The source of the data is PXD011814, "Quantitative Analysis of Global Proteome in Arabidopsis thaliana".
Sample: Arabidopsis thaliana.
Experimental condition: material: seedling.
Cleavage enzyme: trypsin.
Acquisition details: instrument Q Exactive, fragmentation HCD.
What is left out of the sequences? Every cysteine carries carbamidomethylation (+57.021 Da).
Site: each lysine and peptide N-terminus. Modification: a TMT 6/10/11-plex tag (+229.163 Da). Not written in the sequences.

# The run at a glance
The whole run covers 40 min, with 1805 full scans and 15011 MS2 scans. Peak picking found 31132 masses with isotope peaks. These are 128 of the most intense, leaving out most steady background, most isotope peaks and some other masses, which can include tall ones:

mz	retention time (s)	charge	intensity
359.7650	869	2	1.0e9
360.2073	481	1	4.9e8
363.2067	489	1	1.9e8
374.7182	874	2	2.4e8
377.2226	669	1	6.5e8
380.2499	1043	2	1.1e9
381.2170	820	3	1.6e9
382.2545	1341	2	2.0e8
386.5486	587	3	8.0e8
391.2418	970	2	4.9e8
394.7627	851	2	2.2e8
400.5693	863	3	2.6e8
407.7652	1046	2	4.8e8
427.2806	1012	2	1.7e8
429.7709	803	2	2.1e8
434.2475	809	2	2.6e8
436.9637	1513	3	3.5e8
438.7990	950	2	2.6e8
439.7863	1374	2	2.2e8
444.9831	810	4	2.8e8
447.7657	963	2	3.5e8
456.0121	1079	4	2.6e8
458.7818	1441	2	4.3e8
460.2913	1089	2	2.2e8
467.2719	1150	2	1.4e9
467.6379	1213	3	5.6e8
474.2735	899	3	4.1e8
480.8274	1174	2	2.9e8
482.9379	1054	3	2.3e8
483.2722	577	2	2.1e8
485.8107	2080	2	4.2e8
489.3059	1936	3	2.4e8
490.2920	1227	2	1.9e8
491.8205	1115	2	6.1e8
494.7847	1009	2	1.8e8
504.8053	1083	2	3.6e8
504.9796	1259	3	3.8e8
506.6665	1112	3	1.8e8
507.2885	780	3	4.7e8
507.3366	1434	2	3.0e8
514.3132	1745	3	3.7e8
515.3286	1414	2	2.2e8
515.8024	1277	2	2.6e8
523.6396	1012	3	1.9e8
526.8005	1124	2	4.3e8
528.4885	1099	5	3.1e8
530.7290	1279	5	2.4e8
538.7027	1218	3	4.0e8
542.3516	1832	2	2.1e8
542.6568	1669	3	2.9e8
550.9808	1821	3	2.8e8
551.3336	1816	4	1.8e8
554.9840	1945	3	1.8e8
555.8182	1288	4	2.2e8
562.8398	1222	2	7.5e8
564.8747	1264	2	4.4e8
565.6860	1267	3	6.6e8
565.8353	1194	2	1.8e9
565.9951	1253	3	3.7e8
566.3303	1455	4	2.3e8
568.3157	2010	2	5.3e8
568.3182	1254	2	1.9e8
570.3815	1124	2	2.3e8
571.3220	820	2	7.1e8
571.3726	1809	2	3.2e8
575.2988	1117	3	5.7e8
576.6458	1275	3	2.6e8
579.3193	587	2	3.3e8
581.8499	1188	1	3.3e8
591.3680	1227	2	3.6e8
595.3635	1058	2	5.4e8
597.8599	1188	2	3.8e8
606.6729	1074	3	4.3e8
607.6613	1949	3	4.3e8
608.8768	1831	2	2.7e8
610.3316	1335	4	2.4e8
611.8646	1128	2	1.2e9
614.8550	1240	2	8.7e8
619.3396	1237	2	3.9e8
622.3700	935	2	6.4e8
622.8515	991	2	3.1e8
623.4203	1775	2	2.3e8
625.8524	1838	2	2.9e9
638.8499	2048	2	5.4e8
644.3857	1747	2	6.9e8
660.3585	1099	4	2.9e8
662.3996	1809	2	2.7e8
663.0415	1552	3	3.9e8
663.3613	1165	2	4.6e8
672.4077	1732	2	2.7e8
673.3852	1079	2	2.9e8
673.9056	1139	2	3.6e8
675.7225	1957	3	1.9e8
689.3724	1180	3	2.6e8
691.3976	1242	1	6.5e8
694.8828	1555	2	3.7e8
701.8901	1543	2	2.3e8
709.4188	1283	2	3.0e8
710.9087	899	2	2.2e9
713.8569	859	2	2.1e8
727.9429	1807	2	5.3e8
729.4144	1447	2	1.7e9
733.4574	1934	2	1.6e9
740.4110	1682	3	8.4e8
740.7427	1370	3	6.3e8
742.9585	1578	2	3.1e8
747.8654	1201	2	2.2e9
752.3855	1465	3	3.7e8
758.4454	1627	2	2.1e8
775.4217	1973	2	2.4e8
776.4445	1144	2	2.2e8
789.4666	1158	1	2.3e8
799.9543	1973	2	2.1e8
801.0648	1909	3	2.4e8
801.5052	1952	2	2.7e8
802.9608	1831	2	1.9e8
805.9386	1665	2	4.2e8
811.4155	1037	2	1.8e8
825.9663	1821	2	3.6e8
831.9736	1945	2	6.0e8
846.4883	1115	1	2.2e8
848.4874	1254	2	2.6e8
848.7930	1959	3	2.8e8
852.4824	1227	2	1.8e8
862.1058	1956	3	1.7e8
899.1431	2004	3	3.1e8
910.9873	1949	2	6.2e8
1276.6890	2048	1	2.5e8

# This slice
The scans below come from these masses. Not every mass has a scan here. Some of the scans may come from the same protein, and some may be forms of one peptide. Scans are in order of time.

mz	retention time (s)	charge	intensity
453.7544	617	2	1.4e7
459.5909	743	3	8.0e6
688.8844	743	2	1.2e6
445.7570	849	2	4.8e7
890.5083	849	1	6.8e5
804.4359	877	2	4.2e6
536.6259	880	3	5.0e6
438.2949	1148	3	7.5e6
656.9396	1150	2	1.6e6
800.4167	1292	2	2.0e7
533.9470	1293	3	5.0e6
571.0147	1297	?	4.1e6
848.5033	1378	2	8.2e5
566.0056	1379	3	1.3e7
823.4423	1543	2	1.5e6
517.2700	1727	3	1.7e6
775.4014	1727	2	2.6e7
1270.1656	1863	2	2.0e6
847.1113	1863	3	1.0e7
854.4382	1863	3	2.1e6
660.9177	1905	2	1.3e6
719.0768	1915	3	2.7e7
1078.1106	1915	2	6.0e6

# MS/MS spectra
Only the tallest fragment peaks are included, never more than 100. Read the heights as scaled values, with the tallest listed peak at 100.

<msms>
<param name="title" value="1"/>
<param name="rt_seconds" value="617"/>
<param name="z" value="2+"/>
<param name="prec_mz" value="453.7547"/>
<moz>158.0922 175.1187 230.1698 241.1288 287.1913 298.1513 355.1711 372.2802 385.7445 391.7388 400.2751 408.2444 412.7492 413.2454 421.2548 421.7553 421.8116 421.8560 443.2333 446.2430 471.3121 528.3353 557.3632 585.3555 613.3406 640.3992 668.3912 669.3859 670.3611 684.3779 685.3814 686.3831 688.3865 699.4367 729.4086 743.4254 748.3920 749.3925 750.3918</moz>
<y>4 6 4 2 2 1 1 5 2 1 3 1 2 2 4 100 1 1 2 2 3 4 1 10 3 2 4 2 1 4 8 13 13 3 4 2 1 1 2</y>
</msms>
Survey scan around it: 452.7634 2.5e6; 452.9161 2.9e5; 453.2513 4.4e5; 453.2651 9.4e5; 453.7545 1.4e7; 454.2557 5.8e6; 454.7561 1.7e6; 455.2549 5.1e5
Labelled peaks: y1 +R (175.1187), b1 +G (287.1913), b2 +I (400.2751), b3 +A (471.3121), b4 +G (528.3353), b5 +G (585.3555), y1-NH3 (158.0922), y5-CH4SO (443.2333), b6-CH4SO (668.3912), a2 (372.2802), a5 (557.3632), p-CH4SO^2 (421.7553), cleaved tag (230.1698)
Proposed peptides:
1. GIAGGM(+15.99)R: 99%
From: Large ribosomal subunit protein uL15c (RPL15, P25873)

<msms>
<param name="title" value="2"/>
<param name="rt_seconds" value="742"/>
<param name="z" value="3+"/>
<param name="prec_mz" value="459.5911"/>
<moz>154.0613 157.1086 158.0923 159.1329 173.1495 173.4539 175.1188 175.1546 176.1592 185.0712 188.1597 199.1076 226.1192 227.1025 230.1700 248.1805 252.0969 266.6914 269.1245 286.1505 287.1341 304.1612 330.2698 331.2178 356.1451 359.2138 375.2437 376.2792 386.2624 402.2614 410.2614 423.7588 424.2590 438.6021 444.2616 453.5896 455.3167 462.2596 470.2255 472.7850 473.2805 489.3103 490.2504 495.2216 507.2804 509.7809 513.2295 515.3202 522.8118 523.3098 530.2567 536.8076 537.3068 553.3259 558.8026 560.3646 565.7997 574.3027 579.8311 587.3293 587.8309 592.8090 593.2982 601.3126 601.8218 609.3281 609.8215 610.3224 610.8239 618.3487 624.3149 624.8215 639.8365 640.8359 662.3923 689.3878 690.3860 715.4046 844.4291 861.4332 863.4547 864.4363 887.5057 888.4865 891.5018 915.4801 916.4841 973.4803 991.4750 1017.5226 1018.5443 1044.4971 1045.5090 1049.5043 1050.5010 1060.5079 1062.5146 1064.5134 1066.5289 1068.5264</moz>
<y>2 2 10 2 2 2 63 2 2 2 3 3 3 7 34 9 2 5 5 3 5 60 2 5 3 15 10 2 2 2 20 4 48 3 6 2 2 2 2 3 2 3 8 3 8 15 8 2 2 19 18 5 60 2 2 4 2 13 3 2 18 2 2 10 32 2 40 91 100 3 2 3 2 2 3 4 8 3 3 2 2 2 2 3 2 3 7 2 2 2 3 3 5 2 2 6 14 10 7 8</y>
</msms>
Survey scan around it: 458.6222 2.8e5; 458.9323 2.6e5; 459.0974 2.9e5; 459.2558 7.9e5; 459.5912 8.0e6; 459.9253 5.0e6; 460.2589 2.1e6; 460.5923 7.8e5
Labelled peaks: y1 +R (175.1188), y2 +E (304.1612), y4 +PE (530.2567), y5 +K (887.5057), y5^2 (444.2616), y6^2 +M (509.7809), b1 +E (359.2138), b2 +M (490.2504), b3^2 +K (424.2590), b4^2 +P (472.7850), b5^2 +E (537.3068), b6^2 +E (601.8218), y1-H2O (157.1086), y1-NH3 (158.0923), y2-H2O (286.1505), y2-NH3 (287.1341), y4-NH3 (513.2295), a1 (331.2178), a2 (462.2596), p-H2O^3 (453.5896), internal PEE (356.1451), internal MKPE (715.4046), cleaved tag (230.1700)
Proposed peptides:
1. EMKPEER: 99%
From: Alpha-glucan phosphorylase 2, cytosolic (PHS2, Q9SD76)

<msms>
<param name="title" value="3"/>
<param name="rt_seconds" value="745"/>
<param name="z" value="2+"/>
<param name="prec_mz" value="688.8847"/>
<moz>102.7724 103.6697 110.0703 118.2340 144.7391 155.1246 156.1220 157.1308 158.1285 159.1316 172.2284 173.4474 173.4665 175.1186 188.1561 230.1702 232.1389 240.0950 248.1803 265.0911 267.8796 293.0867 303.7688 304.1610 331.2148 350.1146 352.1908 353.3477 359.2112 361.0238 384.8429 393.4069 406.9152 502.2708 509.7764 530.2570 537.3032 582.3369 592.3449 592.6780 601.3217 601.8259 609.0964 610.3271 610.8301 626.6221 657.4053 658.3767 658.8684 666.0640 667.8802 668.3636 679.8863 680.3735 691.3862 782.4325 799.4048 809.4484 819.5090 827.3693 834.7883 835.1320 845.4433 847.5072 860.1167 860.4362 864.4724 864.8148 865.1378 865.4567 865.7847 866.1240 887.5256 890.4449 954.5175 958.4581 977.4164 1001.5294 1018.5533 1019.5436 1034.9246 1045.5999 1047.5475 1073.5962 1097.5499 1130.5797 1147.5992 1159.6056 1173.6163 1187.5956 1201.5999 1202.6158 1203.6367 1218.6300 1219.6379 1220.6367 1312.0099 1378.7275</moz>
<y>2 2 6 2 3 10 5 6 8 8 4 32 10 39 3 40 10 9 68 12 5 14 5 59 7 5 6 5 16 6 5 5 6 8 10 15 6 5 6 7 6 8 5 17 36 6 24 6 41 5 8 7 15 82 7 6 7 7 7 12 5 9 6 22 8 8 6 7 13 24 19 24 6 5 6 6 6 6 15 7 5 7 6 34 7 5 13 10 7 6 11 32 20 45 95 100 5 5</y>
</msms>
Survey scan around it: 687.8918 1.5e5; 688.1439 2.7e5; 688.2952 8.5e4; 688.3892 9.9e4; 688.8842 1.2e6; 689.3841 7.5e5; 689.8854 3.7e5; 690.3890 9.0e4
Same neutral mass as scan 2, in a different charge state and at about the same time. Recurring here: scan 2's b1, b5^2, b6^2, y1, y2, y4 and y6^2.
Labelled peaks: y1 +R (175.1186), y2 +E (304.1610), y4 +PE (530.2570), y6 +MK (1018.5533), y6^2 (509.7764), b1 +E (359.2112), b3 +MK (847.5072), b5 +PE (1073.5962), b5^2 (537.3032), b6^2 +E (601.8259), y6-NH3 (1001.5294), a1 (331.2148), a3 (819.5090), p-H2O^2 (679.8863), p-NH3^2 (680.3735), cleaved tag (230.1702)
Proposed peptides:
1. EMKPEER: 90%
From: Alpha-glucan phosphorylase 2, cytosolic (PHS2, Q9SD76)

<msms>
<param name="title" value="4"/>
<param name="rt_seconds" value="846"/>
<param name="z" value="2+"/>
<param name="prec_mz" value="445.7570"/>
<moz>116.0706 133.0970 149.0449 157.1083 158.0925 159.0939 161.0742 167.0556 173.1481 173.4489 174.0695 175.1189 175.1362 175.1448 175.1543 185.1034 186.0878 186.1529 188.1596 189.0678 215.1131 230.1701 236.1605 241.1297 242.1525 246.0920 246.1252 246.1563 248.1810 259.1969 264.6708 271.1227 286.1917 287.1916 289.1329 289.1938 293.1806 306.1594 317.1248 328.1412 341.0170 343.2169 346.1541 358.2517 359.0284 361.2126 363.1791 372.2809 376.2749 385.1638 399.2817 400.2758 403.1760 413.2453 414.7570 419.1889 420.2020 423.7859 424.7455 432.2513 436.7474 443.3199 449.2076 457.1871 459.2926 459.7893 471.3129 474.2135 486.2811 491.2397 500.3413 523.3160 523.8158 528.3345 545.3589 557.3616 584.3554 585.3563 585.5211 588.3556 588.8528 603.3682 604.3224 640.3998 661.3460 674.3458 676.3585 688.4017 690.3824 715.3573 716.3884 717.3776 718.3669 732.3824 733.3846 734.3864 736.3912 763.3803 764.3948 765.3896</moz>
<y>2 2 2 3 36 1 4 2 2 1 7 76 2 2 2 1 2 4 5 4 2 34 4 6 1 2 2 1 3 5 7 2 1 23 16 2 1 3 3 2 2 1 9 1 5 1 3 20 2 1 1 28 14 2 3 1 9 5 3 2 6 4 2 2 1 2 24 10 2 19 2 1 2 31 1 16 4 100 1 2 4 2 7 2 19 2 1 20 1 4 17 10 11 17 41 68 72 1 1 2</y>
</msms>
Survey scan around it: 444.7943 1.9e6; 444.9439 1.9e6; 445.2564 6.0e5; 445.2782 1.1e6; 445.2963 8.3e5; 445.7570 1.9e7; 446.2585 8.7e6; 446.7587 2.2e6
Against scan 1, this peptide measures about 16.00 Da lighter. Recurring here: scan 1's b1, b2, b3, b4, b5 and y1.
Labelled peaks: y1 +R (175.1189), y2 +M (306.1594), y3 +G (363.1791), y4 +G (420.2020), y5 +A (491.2397), y5^2 (246.1252), y6 +I (604.3224), b1 +G (287.1916), b2 +I (400.2758), b3 +A (471.3129), b4 +G (528.3345), b5 +G (585.3563), y1-H2O (157.1083), y1-NH3 (158.0925), y2-NH3 (289.1329), y3-NH3 (346.1541), y4-NH3 (403.1760), y5-NH3 (474.2135), a1 (259.1969), a2 (372.2809), a3 (443.3199), a4 (500.3413), a5 (557.3616), p-H2O^2 (436.7474), internal GM-CO (161.0742), internal AGG (186.0878), internal GM (189.0678), internal GGM (246.0920), cleaved tag (230.1701), y1-NH3 iso1 (159.0939)
Proposed peptides:
1. GIAGGMR: 99%
From: Large ribosomal subunit protein uL15c (RPL15, P25873)

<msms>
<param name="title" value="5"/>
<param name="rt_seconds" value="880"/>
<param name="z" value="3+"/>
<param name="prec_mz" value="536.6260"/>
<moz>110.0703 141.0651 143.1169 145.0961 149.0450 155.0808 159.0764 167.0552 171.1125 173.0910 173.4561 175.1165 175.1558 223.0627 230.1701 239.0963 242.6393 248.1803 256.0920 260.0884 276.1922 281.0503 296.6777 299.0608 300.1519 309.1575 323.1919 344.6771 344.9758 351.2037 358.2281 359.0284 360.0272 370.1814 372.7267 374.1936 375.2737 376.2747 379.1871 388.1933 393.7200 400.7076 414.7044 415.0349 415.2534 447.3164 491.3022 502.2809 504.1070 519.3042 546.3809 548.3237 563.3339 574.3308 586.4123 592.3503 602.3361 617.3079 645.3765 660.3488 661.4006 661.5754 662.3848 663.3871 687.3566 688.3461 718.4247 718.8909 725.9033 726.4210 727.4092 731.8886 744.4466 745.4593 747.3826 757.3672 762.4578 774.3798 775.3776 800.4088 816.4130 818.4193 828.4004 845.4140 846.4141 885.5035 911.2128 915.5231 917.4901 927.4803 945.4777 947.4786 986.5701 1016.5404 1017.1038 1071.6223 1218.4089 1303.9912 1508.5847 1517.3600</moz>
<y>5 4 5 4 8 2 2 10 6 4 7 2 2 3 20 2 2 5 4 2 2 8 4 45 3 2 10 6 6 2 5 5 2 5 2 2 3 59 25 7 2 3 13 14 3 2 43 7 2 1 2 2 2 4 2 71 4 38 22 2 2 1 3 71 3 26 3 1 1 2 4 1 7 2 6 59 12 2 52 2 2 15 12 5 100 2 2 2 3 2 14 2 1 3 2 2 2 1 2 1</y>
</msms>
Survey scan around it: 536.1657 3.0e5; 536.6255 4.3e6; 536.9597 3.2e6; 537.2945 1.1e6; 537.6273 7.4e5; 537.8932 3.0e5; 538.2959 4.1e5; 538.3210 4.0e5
Labelled peaks: y1 +K (376.2747), y2 +D (491.3022), y3 +T (592.3503), y3^2 (296.6777), y4 +A (663.3871), y5 +V (762.4578), b1 +Q (358.2281), b2 +G (415.2534), b3 +S (502.2809), b4 +D (617.3079), b5 +A (688.3461), b6 +S (775.3776), b7 +A (846.4141), b8 +V (945.4777), y4-H2O (645.3765), y4-H2O^2 (323.1919), y5-H2O (744.4466), y5-H2O^2 (372.7267), b6-H2O (757.3672), b7-H2O (828.4004), b8-H2O (927.4803), a5 (660.3488), a6 (747.3826), a7 (818.4193), a8 (917.4901), internal AS-H2O (141.0651), internal AV-CO (143.1169), internal AT-CO (145.0961), internal AT-H2O (155.0808), internal AS (159.0764), internal AV (171.1125), internal AT (173.0910), internal GSD (260.0884), cleaved tag (230.1701)
Proposed peptides:
1. QGSDASAVATDK: 99%
From: NAD(P)H-quinone oxidoreductase subunit S, chloroplastic (ndhS, Q9T0A4)

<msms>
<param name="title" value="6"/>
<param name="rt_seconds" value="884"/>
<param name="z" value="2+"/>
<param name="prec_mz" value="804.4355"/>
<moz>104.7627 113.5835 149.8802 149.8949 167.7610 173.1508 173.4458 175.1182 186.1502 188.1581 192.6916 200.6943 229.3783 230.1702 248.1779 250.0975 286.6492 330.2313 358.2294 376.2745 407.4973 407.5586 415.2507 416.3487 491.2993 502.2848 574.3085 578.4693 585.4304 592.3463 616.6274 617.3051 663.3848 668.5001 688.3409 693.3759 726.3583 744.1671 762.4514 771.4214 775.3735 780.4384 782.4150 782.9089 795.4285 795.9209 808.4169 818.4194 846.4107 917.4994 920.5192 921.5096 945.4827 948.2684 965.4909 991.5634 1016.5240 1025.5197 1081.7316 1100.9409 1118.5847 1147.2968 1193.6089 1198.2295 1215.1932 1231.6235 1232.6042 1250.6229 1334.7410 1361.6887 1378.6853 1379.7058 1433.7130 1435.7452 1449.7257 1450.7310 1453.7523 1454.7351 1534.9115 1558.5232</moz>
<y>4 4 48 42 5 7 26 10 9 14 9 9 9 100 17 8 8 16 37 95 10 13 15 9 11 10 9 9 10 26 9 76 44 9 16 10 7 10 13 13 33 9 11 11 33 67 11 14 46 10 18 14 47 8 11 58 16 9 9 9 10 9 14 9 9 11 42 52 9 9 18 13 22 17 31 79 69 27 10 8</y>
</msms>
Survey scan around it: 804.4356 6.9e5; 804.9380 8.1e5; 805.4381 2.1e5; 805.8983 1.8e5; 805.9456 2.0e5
Same neutral mass as scan 5, in a different charge state and at about the same time. Recurring here: that scan's b6, b7, b8, y1, y2, y3, y4 and y5.
Labelled peaks: y1 +K (376.2745), y2 +D (491.2993), y3 +T (592.3463), y4 +A (663.3848), y5 +V (762.4514), y7 +SA (920.5192), y8 +A (991.5634), y10 +SD (1193.6089), y11 +G (1250.6229), b1 +Q (358.2294), b2 +G (415.2507), b3 +S (502.2848), b4 +D (617.3051), b5 +A (688.3409), b6 +S (775.3735), b7 +A (846.4107), b8 +V (945.4827), b9 +A (1016.5240), b11 +TD (1232.6042), a1 (330.2313), a7 (818.4194), p-H2O^2 (795.4285), p-NH3^2 (795.9209), cleaved tag (230.1702)
Proposed peptides:
1. QGSDASAVATDK: 99%
From: NAD(P)H-quinone oxidoreductase subunit S, chloroplastic (ndhS, Q9T0A4)

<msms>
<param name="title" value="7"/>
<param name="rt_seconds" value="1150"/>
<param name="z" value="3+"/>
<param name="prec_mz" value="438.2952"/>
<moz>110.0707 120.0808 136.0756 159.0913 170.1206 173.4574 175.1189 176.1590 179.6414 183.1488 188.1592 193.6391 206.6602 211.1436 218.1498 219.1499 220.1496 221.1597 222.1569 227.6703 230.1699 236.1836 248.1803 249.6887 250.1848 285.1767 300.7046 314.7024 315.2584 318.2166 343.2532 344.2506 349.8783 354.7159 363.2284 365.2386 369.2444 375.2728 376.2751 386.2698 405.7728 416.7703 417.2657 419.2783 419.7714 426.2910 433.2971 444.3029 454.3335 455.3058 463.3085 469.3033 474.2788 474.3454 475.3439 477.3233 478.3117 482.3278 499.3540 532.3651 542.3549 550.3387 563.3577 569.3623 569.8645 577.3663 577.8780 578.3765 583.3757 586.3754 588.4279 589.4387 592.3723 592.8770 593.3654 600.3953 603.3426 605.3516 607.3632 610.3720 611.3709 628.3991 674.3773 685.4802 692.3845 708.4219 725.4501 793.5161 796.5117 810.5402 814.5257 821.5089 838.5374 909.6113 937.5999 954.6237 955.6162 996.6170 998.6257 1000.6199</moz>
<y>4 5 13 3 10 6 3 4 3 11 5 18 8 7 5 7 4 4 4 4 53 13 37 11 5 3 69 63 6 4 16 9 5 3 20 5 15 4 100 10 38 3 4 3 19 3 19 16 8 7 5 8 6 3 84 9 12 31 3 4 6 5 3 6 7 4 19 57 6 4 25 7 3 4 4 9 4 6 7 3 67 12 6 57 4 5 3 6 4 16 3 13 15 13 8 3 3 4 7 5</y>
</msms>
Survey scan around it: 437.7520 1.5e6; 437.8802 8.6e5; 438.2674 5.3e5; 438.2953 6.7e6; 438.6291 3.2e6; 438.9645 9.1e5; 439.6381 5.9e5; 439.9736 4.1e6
Labelled peaks: y1 +K (376.2751), y2 +V (475.3439), y3 +L (588.4279), y4 +P (685.4802), y5 +E (814.5257), b1 +R (386.2698), b1^2 (193.6391), b2 +I (499.3540), b2^2 (250.1848), b3 +E (628.3991), b3^2 (314.7024), b4 +P (725.4501), b4^2 (363.2284), b5 +L (838.5374), b5^2 (419.7714), b6 +V (937.5999), b6^2 (469.3033), y5-H2O (796.5117), y6-H2O^2 (455.3058), b2-NH3 (482.3278), b3-NH3 (611.3709), b4-NH3 (708.4219), b4-NH3^2 (354.7159), b5-NH3 (821.5089), a3 (600.3953), a5 (810.5402), a6 (909.6113), internal PL-CO (183.1488), internal PL (211.1436), cleaved tag (230.1699)
Proposed peptides:
1. RIEPLVK: 99%
From: Probable plastid-lipid-associated protein 1, chloroplastic (PAP1, O81439)

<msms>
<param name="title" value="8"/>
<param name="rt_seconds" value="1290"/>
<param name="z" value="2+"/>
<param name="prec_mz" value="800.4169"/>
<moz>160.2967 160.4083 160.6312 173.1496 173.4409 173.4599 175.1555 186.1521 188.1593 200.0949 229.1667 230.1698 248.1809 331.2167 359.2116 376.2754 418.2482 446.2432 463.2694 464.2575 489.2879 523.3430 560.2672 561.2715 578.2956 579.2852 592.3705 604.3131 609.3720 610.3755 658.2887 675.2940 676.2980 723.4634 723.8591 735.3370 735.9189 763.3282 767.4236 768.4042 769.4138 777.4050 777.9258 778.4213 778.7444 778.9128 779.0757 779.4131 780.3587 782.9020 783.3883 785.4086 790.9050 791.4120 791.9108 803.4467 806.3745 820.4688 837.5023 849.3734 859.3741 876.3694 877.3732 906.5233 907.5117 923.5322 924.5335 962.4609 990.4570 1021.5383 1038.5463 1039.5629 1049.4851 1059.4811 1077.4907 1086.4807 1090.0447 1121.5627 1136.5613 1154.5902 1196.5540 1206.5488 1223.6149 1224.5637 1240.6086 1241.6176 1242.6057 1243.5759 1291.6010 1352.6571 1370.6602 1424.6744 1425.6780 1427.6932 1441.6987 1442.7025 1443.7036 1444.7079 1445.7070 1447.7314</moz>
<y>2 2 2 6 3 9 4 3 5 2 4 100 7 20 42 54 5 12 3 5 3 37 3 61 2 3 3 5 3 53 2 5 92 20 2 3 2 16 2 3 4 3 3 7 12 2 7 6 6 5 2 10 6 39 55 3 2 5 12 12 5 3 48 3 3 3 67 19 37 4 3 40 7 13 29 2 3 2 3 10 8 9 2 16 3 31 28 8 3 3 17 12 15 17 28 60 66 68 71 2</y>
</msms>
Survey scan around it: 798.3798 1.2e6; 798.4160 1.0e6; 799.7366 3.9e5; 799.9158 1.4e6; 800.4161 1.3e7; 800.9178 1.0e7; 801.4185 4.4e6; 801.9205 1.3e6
Labelled peaks: y1 +K (376.2754), y2 +F (523.3430), y3 +S (610.3755), y4 +L (723.4634), y5 +N (837.5023), y6 +S (924.5335), y7 +D (1039.5629), y8 +D (1154.5902), y9 +S (1241.6176), b1 +E (359.2116), b2 +S (446.2432), b3 +D (561.2715), b4 +D (676.2980), b5 +S (763.3282), b6 +N (877.3732), b7 +L (990.4570), b8 +S (1077.4907), b9 +F (1224.5637), y3-H2O (592.3705), y5-NH3 (820.4688), y6-H2O (906.5233), y6-NH3 (907.5117), y9-H2O (1223.6149), b4-H2O (658.2887), b8-H2O (1059.4811), b9-H2O (1206.5488), a1 (331.2167), a2 (418.2482), a5 (735.3370), a6 (849.3734), a7 (962.4609), a9 (1196.5540), p-H2O^2 (791.4120), p-NH3^2 (791.9108), cleaved tag (230.1698)
Proposed peptides:
1. ESDDSNLSFK: 99%
From: NAD(P)H-quinone oxidoreductase subunit S, chloroplastic (ndhS, Q9T0A4)

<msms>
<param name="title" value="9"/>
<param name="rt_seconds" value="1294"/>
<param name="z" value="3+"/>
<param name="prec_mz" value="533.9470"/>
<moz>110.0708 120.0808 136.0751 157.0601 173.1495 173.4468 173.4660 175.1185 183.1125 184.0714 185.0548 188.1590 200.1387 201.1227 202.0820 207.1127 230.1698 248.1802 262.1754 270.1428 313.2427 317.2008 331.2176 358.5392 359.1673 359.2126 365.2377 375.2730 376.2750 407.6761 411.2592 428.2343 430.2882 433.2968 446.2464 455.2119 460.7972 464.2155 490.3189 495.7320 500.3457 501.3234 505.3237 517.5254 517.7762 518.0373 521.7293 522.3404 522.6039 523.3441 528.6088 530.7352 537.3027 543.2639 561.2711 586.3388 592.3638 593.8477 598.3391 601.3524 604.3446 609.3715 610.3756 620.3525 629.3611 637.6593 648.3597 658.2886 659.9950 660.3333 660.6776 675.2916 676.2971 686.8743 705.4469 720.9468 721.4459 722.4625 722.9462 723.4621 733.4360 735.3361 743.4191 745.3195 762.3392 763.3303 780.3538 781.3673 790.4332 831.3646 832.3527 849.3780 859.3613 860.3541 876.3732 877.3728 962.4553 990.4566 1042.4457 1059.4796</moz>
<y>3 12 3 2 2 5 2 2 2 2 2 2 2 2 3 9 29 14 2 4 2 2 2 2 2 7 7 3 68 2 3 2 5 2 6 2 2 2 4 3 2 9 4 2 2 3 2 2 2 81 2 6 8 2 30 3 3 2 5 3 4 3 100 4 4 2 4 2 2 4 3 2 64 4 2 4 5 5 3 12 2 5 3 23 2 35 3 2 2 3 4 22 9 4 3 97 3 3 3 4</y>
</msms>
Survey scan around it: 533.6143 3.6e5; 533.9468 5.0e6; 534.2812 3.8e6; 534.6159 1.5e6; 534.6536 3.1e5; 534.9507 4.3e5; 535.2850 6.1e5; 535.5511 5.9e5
Same neutral mass as scan 8, in a different charge state and at about the same time. Shared peaks include that scan's b4, b5, b6, b7, y1, y2, y3 and y4.
Labelled peaks: y1 +K (376.2750), y2 +F (523.3441), y2^2 (262.1754), y3 +S (610.3756), y4 +L (723.4621), b1 +E (359.2126), b2 +S (446.2464), b3 +D (561.2711), b4 +D (676.2971), b5 +S (763.3303), b6 +N (877.3728), b7 +L (990.4566), y3-H2O (592.3638), y4-H2O (705.4469), b2-H2O (428.2343), b3-H2O (543.2639), b4-H2O (658.2886), b5-H2O (745.3195), b6-H2O (859.3613), b6-NH3 (860.3541), b8-H2O (1059.4796), a1 (331.2176), a5 (735.3361), a6 (849.3780), a7 (962.4553), internal LS-H2O (183.1125), internal SN-H2O (184.0714), internal LS (201.1227), internal SN (202.0820), imm. F (120.0808), cleaved tag (230.1698)
Proposed peptides:
1. ESDDSNLSFK: 99%
From: NAD(P)H-quinone oxidoreductase subunit S, chloroplastic (ndhS, Q9T0A4)

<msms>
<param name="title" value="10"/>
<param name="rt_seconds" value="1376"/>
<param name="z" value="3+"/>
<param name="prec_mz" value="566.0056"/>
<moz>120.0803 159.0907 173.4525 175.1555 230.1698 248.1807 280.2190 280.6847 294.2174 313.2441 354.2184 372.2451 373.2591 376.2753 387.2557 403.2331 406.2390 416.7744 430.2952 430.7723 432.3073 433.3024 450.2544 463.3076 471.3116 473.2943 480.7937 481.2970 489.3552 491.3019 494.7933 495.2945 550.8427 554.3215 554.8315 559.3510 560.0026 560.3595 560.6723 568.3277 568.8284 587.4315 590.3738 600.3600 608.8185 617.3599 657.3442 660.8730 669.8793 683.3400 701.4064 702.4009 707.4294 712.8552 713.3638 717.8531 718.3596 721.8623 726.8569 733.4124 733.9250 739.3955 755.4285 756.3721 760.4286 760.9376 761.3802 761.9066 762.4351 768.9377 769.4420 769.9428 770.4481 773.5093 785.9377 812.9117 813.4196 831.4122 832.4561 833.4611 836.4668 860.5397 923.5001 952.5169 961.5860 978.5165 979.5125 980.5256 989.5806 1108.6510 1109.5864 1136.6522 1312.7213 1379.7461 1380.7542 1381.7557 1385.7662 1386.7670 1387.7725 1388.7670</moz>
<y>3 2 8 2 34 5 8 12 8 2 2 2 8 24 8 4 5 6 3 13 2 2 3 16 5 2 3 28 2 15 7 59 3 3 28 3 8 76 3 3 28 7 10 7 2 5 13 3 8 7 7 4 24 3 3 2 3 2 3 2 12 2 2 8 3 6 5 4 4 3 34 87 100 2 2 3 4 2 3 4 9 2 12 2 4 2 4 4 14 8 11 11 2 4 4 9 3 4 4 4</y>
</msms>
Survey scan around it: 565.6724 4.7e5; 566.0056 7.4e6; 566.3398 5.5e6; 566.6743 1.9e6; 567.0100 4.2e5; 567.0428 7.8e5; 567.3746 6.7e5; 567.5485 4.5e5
Labelled peaks: y1 +K (376.2753), y2 +S (463.3076), y3 +P (560.3595), y3^2 (280.6847), y4 +F (707.4294), y4^2 (354.2184), y5 +E (836.4668), y6 +S (923.5001), y7 +W (1109.5864), b1 +K (587.4315), b1^2 (294.2174), b2 +W (773.5093), b2^2 (387.2557), b3 +S (860.5397), b3^2 (430.7723), b4 +E (989.5806), b4^2 (495.2945), b5 +F (1136.6522), b5^2 (568.8284), b6^2 +P (617.3599), b7^2 +S (660.8730), a4 (961.5860), a5 (1108.6510), p-H2O^3 (560.0026), imm. F (120.0803), imm. W (159.0907), cleaved tag (230.1698)
Proposed peptides:
1. KWSEFPSK: 99%
From: Alpha-glucan phosphorylase 2, cytosolic (PHS2, Q9SD76)

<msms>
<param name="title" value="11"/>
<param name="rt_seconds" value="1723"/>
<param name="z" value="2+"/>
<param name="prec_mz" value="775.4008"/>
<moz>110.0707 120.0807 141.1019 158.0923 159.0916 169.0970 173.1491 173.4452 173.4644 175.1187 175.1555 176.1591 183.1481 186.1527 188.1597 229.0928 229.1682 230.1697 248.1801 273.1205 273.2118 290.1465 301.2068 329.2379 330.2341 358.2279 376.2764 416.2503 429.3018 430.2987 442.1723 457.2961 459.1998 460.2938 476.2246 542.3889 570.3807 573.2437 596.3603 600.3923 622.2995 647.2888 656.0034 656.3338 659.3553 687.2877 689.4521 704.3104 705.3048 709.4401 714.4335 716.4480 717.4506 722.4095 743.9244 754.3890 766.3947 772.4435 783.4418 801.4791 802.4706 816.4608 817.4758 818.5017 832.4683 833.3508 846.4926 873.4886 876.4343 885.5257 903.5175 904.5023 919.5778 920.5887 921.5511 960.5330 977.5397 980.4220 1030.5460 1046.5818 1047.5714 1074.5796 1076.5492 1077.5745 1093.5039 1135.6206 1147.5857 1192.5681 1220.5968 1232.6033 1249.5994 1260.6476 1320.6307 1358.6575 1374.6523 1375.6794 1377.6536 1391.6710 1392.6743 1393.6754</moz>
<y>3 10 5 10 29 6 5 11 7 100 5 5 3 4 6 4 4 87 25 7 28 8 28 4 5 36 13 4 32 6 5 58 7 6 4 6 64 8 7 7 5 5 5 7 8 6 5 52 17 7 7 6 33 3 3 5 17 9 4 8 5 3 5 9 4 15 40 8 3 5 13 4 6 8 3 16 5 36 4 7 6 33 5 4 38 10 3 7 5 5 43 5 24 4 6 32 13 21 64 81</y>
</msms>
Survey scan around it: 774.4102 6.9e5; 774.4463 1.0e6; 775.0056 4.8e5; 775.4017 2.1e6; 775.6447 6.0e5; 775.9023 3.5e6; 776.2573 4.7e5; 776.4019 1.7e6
Labelled peaks: y1 +R (175.1187), y2 +D (290.1465), y3 +W (476.2246), y5 +GN (647.2888), y6 +G (704.3104), y7 +E (833.3508), y8 +F (980.4220), y9 +L (1093.5039), y10 +V (1192.5681), y11 +G (1249.5994), b1 +A (301.2068), b2 +G (358.2279), b3 +V (457.2961), b4 +L (570.3807), b5 +F (717.4506), b6 +E (846.4926), b7 +G (903.5175), b8 +G (960.5330), b9 +N (1074.5796), b10 +W (1260.6476), b11 +D (1375.6794), y1-NH3 (158.0923), y2-NH3 (273.1205), y3-NH3 (459.1998), y4-NH3 (573.2437), y6-NH3 (687.2877), b11-NH3 (1358.6575), a1 (273.2118), a2 (330.2341), a3 (429.3018), a4 (542.3889), a5 (689.4521), a6 (818.5017), a9 (1046.5818), p-H2O^2 (766.3947), internal GGN (229.0928), imm. F (120.0807), imm. W (159.0916), cleaved tag (230.1697)
Proposed peptides:
1. AGVLFEGGNWDR: 99%
From: NAD(P)H-quinone oxidoreductase subunit S, chloroplastic (ndhS, Q9T0A4)

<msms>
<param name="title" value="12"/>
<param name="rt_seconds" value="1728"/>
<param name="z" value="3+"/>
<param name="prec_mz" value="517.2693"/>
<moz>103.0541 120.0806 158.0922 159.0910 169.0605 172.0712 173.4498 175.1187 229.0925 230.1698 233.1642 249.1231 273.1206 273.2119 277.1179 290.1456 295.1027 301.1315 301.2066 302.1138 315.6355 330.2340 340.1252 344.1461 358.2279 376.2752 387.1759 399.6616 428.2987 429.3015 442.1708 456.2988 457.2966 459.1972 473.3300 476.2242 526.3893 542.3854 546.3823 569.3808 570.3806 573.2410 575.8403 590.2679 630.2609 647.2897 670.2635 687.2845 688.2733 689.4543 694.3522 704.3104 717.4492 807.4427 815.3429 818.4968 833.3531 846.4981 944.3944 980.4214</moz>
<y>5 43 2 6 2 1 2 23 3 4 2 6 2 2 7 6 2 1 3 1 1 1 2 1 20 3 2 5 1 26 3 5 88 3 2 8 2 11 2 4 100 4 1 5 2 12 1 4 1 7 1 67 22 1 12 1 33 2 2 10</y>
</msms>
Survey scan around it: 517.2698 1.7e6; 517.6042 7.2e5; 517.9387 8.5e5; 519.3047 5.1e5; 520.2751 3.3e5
Same neutral mass as scan 11, at another charge and at about the same time. Recurring here: scan 11's b6, y1, y2, y3, y5, y6, y7 and y8.
Labelled peaks: y1 +R (175.1187), y2 +D (290.1456), y3 +W (476.2242), y4 +N (590.2679), y5 +G (647.2897), y6 +G (704.3104), y7 +E (833.3531), y8 +F (980.4214), b1 +A (301.2066), b2 +G (358.2279), b3 +V (457.2966), b4 +L (570.3806), b5 +F (717.4492), b6 +E (846.4981), y1-NH3 (158.0922), y2-NH3 (273.1206), y3-NH3 (459.1972), y4-NH3 (573.2410), y5-NH3 (630.2609), y5-NH3^2 (315.6355), y6-NH3 (687.2845), y6-NH3^2 (344.1461), y7-H2O (815.3429), a1 (273.2119), a2 (330.2340), a3 (429.3015), a4 (542.3854), a5 (689.4543), a6 (818.4968), internal GN (172.0712), internal GGN (229.0925), internal FE-CO (249.1231), internal FE (277.1179), internal NW (301.1315), internal WD (302.1138), imm. F (120.0806), imm. W (159.0910), cleaved tag (230.1698)
Proposed peptides:
1. AGVLFEGGNWDR: 99%
From: NAD(P)H-quinone oxidoreductase subunit S, chloroplastic (ndhS, Q9T0A4)

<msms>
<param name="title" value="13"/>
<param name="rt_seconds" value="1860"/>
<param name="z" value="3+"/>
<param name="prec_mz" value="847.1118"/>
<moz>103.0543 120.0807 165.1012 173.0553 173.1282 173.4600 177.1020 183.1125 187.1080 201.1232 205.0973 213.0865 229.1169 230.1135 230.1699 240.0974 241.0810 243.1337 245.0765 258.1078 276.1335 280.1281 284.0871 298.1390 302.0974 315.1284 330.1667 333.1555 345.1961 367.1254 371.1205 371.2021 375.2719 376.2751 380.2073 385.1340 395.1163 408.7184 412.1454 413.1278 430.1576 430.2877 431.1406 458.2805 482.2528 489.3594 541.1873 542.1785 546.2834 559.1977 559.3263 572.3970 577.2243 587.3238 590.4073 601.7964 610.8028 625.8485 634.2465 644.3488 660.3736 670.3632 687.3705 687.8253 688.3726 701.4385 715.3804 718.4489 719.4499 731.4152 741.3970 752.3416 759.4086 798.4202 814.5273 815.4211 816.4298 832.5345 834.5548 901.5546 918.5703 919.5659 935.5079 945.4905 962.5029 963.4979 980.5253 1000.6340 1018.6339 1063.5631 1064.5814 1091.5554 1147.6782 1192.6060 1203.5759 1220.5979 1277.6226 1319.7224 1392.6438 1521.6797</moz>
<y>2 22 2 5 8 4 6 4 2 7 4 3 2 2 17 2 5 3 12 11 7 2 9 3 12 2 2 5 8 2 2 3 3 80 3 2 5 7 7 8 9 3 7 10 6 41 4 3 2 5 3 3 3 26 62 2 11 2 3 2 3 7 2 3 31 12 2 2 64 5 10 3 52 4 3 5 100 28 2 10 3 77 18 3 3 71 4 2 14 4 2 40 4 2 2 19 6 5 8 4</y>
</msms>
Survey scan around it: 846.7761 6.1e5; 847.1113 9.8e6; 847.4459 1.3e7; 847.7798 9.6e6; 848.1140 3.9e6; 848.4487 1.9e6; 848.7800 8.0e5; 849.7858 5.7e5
Labelled peaks: y1 +K (376.2751), y2 +L (489.3594), y3 +T (590.4073), y4 +E (719.4499), y5 +L (832.5345), y6 +S (919.5659), y7 +V (1018.6339), y8 +E (1147.6782), y10 +GD (1319.7224), b1 +D (345.1961), b2 +I (458.2805), b3 +E (587.3238), b4 +T (688.3726), b5 +A (759.4086), b6 +G (816.4298), b7 +F (963.4979), b8 +Q (1091.5554), b9 +E (1220.5979), b10 +G (1277.6226), b11 +D (1392.6438), b12 +E (1521.6797), y3-H2O (572.3970), y4-H2O (701.4385), y5-H2O (814.5273), y6-H2O (901.5546), b4-H2O (670.3632), b5-H2O (741.3970), b6-H2O (798.4202), b7-H2O (945.4905), b9-NH3 (1203.5759), a2 (430.2877), a3 (559.3263), a4 (660.3736), a5 (731.4152), a7 (935.5079), a8 (1063.5631), a9 (1192.6060), internal GD (173.0553), internal SL-CO (173.1282), internal GF-CO (177.1020), internal SL-H2O (183.1125), internal VS (187.1080), internal SL (201.1232), internal GF (205.0973), internal EV (229.1169), internal TAG (230.1135), internal QE-H2O (240.0974), internal IE (243.1337), internal DE (245.0765), internal QE (258.1078), internal FQ (276.1335), internal EGD-H2O (284.0871), internal EGD (302.0974), internal QEG (315.1284), internal SLE (330.1667), internal GFQ (333.1555), internal QEGD (430.1576), internal EGDE (431.1406), imm. F (120.0807), cleaved tag (230.1699)
Proposed peptides:
1. DIETAGFQEGDEVSLETLK: 99%
From: Large ribosomal subunit protein uL15c (RPL15, P25873)

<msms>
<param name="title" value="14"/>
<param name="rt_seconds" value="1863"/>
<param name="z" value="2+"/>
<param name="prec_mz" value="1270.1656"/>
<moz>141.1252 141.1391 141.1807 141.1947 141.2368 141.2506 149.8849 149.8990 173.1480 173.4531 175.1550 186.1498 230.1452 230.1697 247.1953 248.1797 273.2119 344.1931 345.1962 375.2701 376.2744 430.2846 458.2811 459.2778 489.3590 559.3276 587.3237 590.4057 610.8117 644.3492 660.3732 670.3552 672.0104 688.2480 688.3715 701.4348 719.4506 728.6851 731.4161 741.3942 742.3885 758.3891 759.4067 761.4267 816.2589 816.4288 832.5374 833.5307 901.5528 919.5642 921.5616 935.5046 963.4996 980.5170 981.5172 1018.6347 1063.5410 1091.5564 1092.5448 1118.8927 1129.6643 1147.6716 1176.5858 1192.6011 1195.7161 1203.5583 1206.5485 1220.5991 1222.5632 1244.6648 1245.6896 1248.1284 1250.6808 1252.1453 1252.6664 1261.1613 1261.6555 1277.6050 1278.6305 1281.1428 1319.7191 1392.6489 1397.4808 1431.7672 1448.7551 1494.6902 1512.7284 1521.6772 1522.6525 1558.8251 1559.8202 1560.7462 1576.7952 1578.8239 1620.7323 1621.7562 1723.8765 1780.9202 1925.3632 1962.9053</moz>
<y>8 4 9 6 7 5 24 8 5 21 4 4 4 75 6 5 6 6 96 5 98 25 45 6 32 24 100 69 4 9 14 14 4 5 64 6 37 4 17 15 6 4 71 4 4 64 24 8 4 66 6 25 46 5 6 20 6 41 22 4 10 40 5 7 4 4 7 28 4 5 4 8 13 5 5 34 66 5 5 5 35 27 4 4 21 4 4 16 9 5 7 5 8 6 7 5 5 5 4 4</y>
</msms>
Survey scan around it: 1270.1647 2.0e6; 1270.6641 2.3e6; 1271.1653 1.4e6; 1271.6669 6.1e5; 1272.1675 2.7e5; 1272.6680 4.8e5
Same neutral mass as scan 13, at another charge and at about the same time. The peaks in common include that scan's y2, y3, y4, y5, y6, y7, y8 and y10.
Labelled peaks: y1 +K (376.2744), y2 +L (489.3590), y3 +T (590.4057), y4 +E (719.4506), y5 +L (832.5374), y6 +S (919.5642), y7 +V (1018.6347), y8 +E (1147.6716), y10 +GD (1319.7191), y10^2 (660.3732), y11 +E (1448.7551), y13 +FQ (1723.8765), y14 +G (1780.9202), b1 +D (345.1962), b2 +I (458.2811), b3 +E (587.3237), b4 +T (688.3715), b5 +A (759.4067), b6 +G (816.4288), b7 +F (963.4996), b8 +Q (1091.5564), b9 +E (1220.5991), b10 +G (1277.6050), b11 +D (1392.6489), b12 +E (1521.6772), y4-H2O (701.4348), y6-H2O (901.5528), y8-H2O (1129.6643), y9-NH3 (1245.6896), y12-H2O (1558.8251), b4-H2O (670.3552), b5-H2O (741.3942), b9-NH3 (1203.5583), a2 (430.2846), a3 (559.3276), a5 (731.4161), a7 (935.5046), a9 (1192.6011), p-H2O^2 (1261.1613), p-NH3^2 (1261.6555), cleaved tag (230.1697), y12-H2O iso1 (1559.8202)
Proposed peptides:
1. DIETAGFQEGDEVSLETLK: 99%
From: Large ribosomal subunit protein uL15c (RPL15, P25873)

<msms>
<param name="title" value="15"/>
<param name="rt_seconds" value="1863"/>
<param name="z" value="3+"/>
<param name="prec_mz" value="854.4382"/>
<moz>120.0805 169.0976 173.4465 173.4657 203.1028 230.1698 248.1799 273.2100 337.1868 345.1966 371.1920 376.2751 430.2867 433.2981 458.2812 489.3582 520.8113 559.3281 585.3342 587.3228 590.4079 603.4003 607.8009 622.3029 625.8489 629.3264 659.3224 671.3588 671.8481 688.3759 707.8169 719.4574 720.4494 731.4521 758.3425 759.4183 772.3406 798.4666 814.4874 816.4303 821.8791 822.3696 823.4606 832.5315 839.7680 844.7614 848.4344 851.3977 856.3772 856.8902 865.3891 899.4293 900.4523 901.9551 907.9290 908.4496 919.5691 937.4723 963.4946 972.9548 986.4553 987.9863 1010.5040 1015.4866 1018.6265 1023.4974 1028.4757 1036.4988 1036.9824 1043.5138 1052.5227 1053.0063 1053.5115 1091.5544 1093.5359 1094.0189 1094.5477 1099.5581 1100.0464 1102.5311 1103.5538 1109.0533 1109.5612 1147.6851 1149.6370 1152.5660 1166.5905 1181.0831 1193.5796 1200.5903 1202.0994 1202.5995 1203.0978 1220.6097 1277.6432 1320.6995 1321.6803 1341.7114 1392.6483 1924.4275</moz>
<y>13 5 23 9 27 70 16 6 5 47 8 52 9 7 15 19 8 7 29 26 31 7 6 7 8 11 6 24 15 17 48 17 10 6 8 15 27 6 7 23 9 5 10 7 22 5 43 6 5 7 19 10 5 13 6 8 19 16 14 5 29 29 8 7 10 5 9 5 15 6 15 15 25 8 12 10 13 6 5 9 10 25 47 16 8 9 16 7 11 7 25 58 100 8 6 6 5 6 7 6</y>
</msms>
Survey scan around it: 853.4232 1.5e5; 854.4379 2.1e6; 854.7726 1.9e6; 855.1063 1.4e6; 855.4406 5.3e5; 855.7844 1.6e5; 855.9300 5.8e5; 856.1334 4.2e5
Compared with scan 14, this peptide measures about 21.98 Da heavier. Shared peaks include scan 14's b11, y1, y2, y3, y4, y5, y6 and y7. Moved by the same mass, divided by the ion's charge: scan 14's y10 to 1341.7114, y10^2 to 671.3588.
Labelled peaks: y1 +K (376.2751), y2 +L (489.3582), y3 +T (590.4079), y4 +E (719.4574), y5 +L (832.5315), y6 +S (919.5691), y7 +V (1018.6265), y8^2 +E(+21.98) (585.3342), y10 +GD (1341.7114), y10^2 (671.3588), y14^2 (901.9551), y15^2 +A (937.4723), y16^2 +T (987.9863), y17^2 +E (1052.5227), y18^2 +I (1109.0533), b1 +D (345.1966), b2 +I (458.2812), b3 +E (587.3228), b4 +T (688.3759), b5 +A (759.4183), b6 +G (816.4303), b7 +F (963.4946), b8 +Q (1091.5544), b9 +E (1220.6097), b10 +G (1277.6432), b11 +D (1392.6483), y17-H2O^2 (1043.5138), y18-H2O^2 (1100.0464), b9-H2O (1202.5995), a2 (430.2867), a3 (559.3281), p-H2O^3 (848.4344), imm. F (120.0805), cleaved tag (230.1698), y18^2 iso1 (1109.5612)
Proposed peptides:
1. DIETAGFQEGDEVSLETLK with a sodium ion in place of a proton (+21.982 Da); the site is not settled: 90%
From: Large ribosomal subunit protein uL15c (RPL15, P25873)

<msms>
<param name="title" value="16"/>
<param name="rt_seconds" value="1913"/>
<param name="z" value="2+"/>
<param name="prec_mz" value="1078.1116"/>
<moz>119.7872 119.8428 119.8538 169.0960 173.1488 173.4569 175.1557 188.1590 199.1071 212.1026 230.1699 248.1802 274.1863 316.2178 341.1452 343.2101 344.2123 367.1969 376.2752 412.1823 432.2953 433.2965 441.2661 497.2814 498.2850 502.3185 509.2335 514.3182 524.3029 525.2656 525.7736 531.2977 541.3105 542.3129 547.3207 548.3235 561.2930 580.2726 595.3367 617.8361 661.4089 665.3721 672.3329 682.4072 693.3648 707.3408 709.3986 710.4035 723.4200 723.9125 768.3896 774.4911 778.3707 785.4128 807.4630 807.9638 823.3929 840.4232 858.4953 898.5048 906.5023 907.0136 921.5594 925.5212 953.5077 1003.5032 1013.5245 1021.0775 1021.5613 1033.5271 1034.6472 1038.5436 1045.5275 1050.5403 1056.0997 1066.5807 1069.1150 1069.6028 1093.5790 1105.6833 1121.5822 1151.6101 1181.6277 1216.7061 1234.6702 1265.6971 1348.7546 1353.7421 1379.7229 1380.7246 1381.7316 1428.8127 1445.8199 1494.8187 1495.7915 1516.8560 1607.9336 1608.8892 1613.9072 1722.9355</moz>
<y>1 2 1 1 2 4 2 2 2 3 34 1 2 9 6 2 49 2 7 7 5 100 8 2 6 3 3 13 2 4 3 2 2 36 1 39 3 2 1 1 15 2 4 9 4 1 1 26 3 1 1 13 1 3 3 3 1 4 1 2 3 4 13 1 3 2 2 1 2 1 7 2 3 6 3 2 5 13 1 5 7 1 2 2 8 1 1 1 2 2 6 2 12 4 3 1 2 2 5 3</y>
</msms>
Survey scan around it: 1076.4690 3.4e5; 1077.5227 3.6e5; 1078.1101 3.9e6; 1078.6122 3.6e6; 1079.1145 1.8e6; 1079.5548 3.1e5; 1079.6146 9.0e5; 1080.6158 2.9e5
Labelled peaks: y1 +K (376.2752), y2 +G (433.2965), y3 +N(+0.98) (548.3235), y4 +L (661.4089), y5 +L (774.4911), y6 +F (921.5594), y7 +L (1034.6472), y8 +A (1105.6833), y10 +NE (1348.7546), y11 +P (1445.8199), y11^2 (723.4200), y12 +A (1516.8560), y13 +P (1613.9072), y15^2 +PT (906.5023), b1 +N (344.2123), b2 +P (441.2661), b3 +T (542.3129), b5 +PA (710.4035), b6 +P (807.4630), b8 +NE (1050.5403), b9 +A (1121.5822), b10 +L (1234.6702), b11 +F (1381.7316), b12 +L (1494.8187), b14 +LN(+0.98) (1722.9355), y3-NH3 (531.2977), y9-H2O (1216.7061), b3-H2O (524.3029), a1 (316.2178), a3 (514.3182), a5 (682.4072), a9 (1093.5790), a11 (1353.7421), p-H2O^2 (1069.1150), p-NH3^2 (1069.6028), internal PA (169.0960), internal PT (199.1071), internal PN (212.1026), internal PNE (341.1452), internal PTPA (367.1969), internal APNE (412.1823), internal PAPNE (509.2335), internal PNEAL (525.2656), internal PAPNEA (580.2726), internal PNEALF (672.3329), cleaved tag (230.1699)
Proposed peptides:
1. NPTPAPNEALFLLN(+0.98)GK: 99%
From: Probable plastid-lipid-associated protein 1, chloroplastic (PAP1, O81439)

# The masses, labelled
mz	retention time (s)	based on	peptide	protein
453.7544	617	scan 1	GIAGGM(+15.99)R	RPL15
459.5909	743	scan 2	EMKPEER	PHS2
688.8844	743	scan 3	EMKPEER	PHS2
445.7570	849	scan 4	GIAGGMR	RPL15
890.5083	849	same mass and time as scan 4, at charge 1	GIAGGMR	RPL15
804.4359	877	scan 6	QGSDASAVATDK	ndhS
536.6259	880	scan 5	QGSDASAVATDK	ndhS
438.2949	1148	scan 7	RIEPLVK	PAP1
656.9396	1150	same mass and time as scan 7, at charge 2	RIEPLVK	PAP1
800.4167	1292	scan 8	ESDDSNLSFK	ndhS
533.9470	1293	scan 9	ESDDSNLSFK	ndhS
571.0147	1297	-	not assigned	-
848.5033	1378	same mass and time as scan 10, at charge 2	KWSEFPSK	PHS2
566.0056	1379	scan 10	KWSEFPSK	PHS2
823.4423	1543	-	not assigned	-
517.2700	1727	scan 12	AGVLFEGGNWDR	ndhS
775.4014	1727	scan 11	AGVLFEGGNWDR	ndhS
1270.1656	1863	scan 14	DIETAGFQEGDEVSLETLK	RPL15
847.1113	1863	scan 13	DIETAGFQEGDEVSLETLK	RPL15
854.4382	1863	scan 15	DIETAGFQEGDEVSLETLK, carrying a sodium ion in place of a proton (+21.982 Da) at an undetermined site	RPL15
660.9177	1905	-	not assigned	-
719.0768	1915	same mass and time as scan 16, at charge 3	NPTPAPNEALFLLN(+0.98)GK	PAP1
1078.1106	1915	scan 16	NPTPAPNEALFLLN(+0.98)GK	PAP1

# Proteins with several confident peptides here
- Scans 1, 4, 13, 14 and 15: 2 peptides of Large ribosomal subunit protein uL15c (RPL15, P25873). These scans cover residues 146-152 and 165-183 of its 277 residues.
- Scans 2, 3 and 10: 2 peptides of Alpha-glucan phosphorylase 2, cytosolic (PHS2, Q9SD76). These scans cover residues 327-334 and 596-602 of its 841 residues.
- Scans 5, 6, 8, 9, 11 and 12: 3 peptides of NAD(P)H-quinone oxidoreductase subunit S, chloroplastic (ndhS, Q9T0A4). These scans cover residues 96-105, 148-159 and 199-210 of its 250 residues.
- Scans 7 and 16: 2 peptides of Probable plastid-lipid-associated protein 1, chloroplastic (PAP1, O81439). These scans cover residues 130-145 and 163-169 of its 318 residues.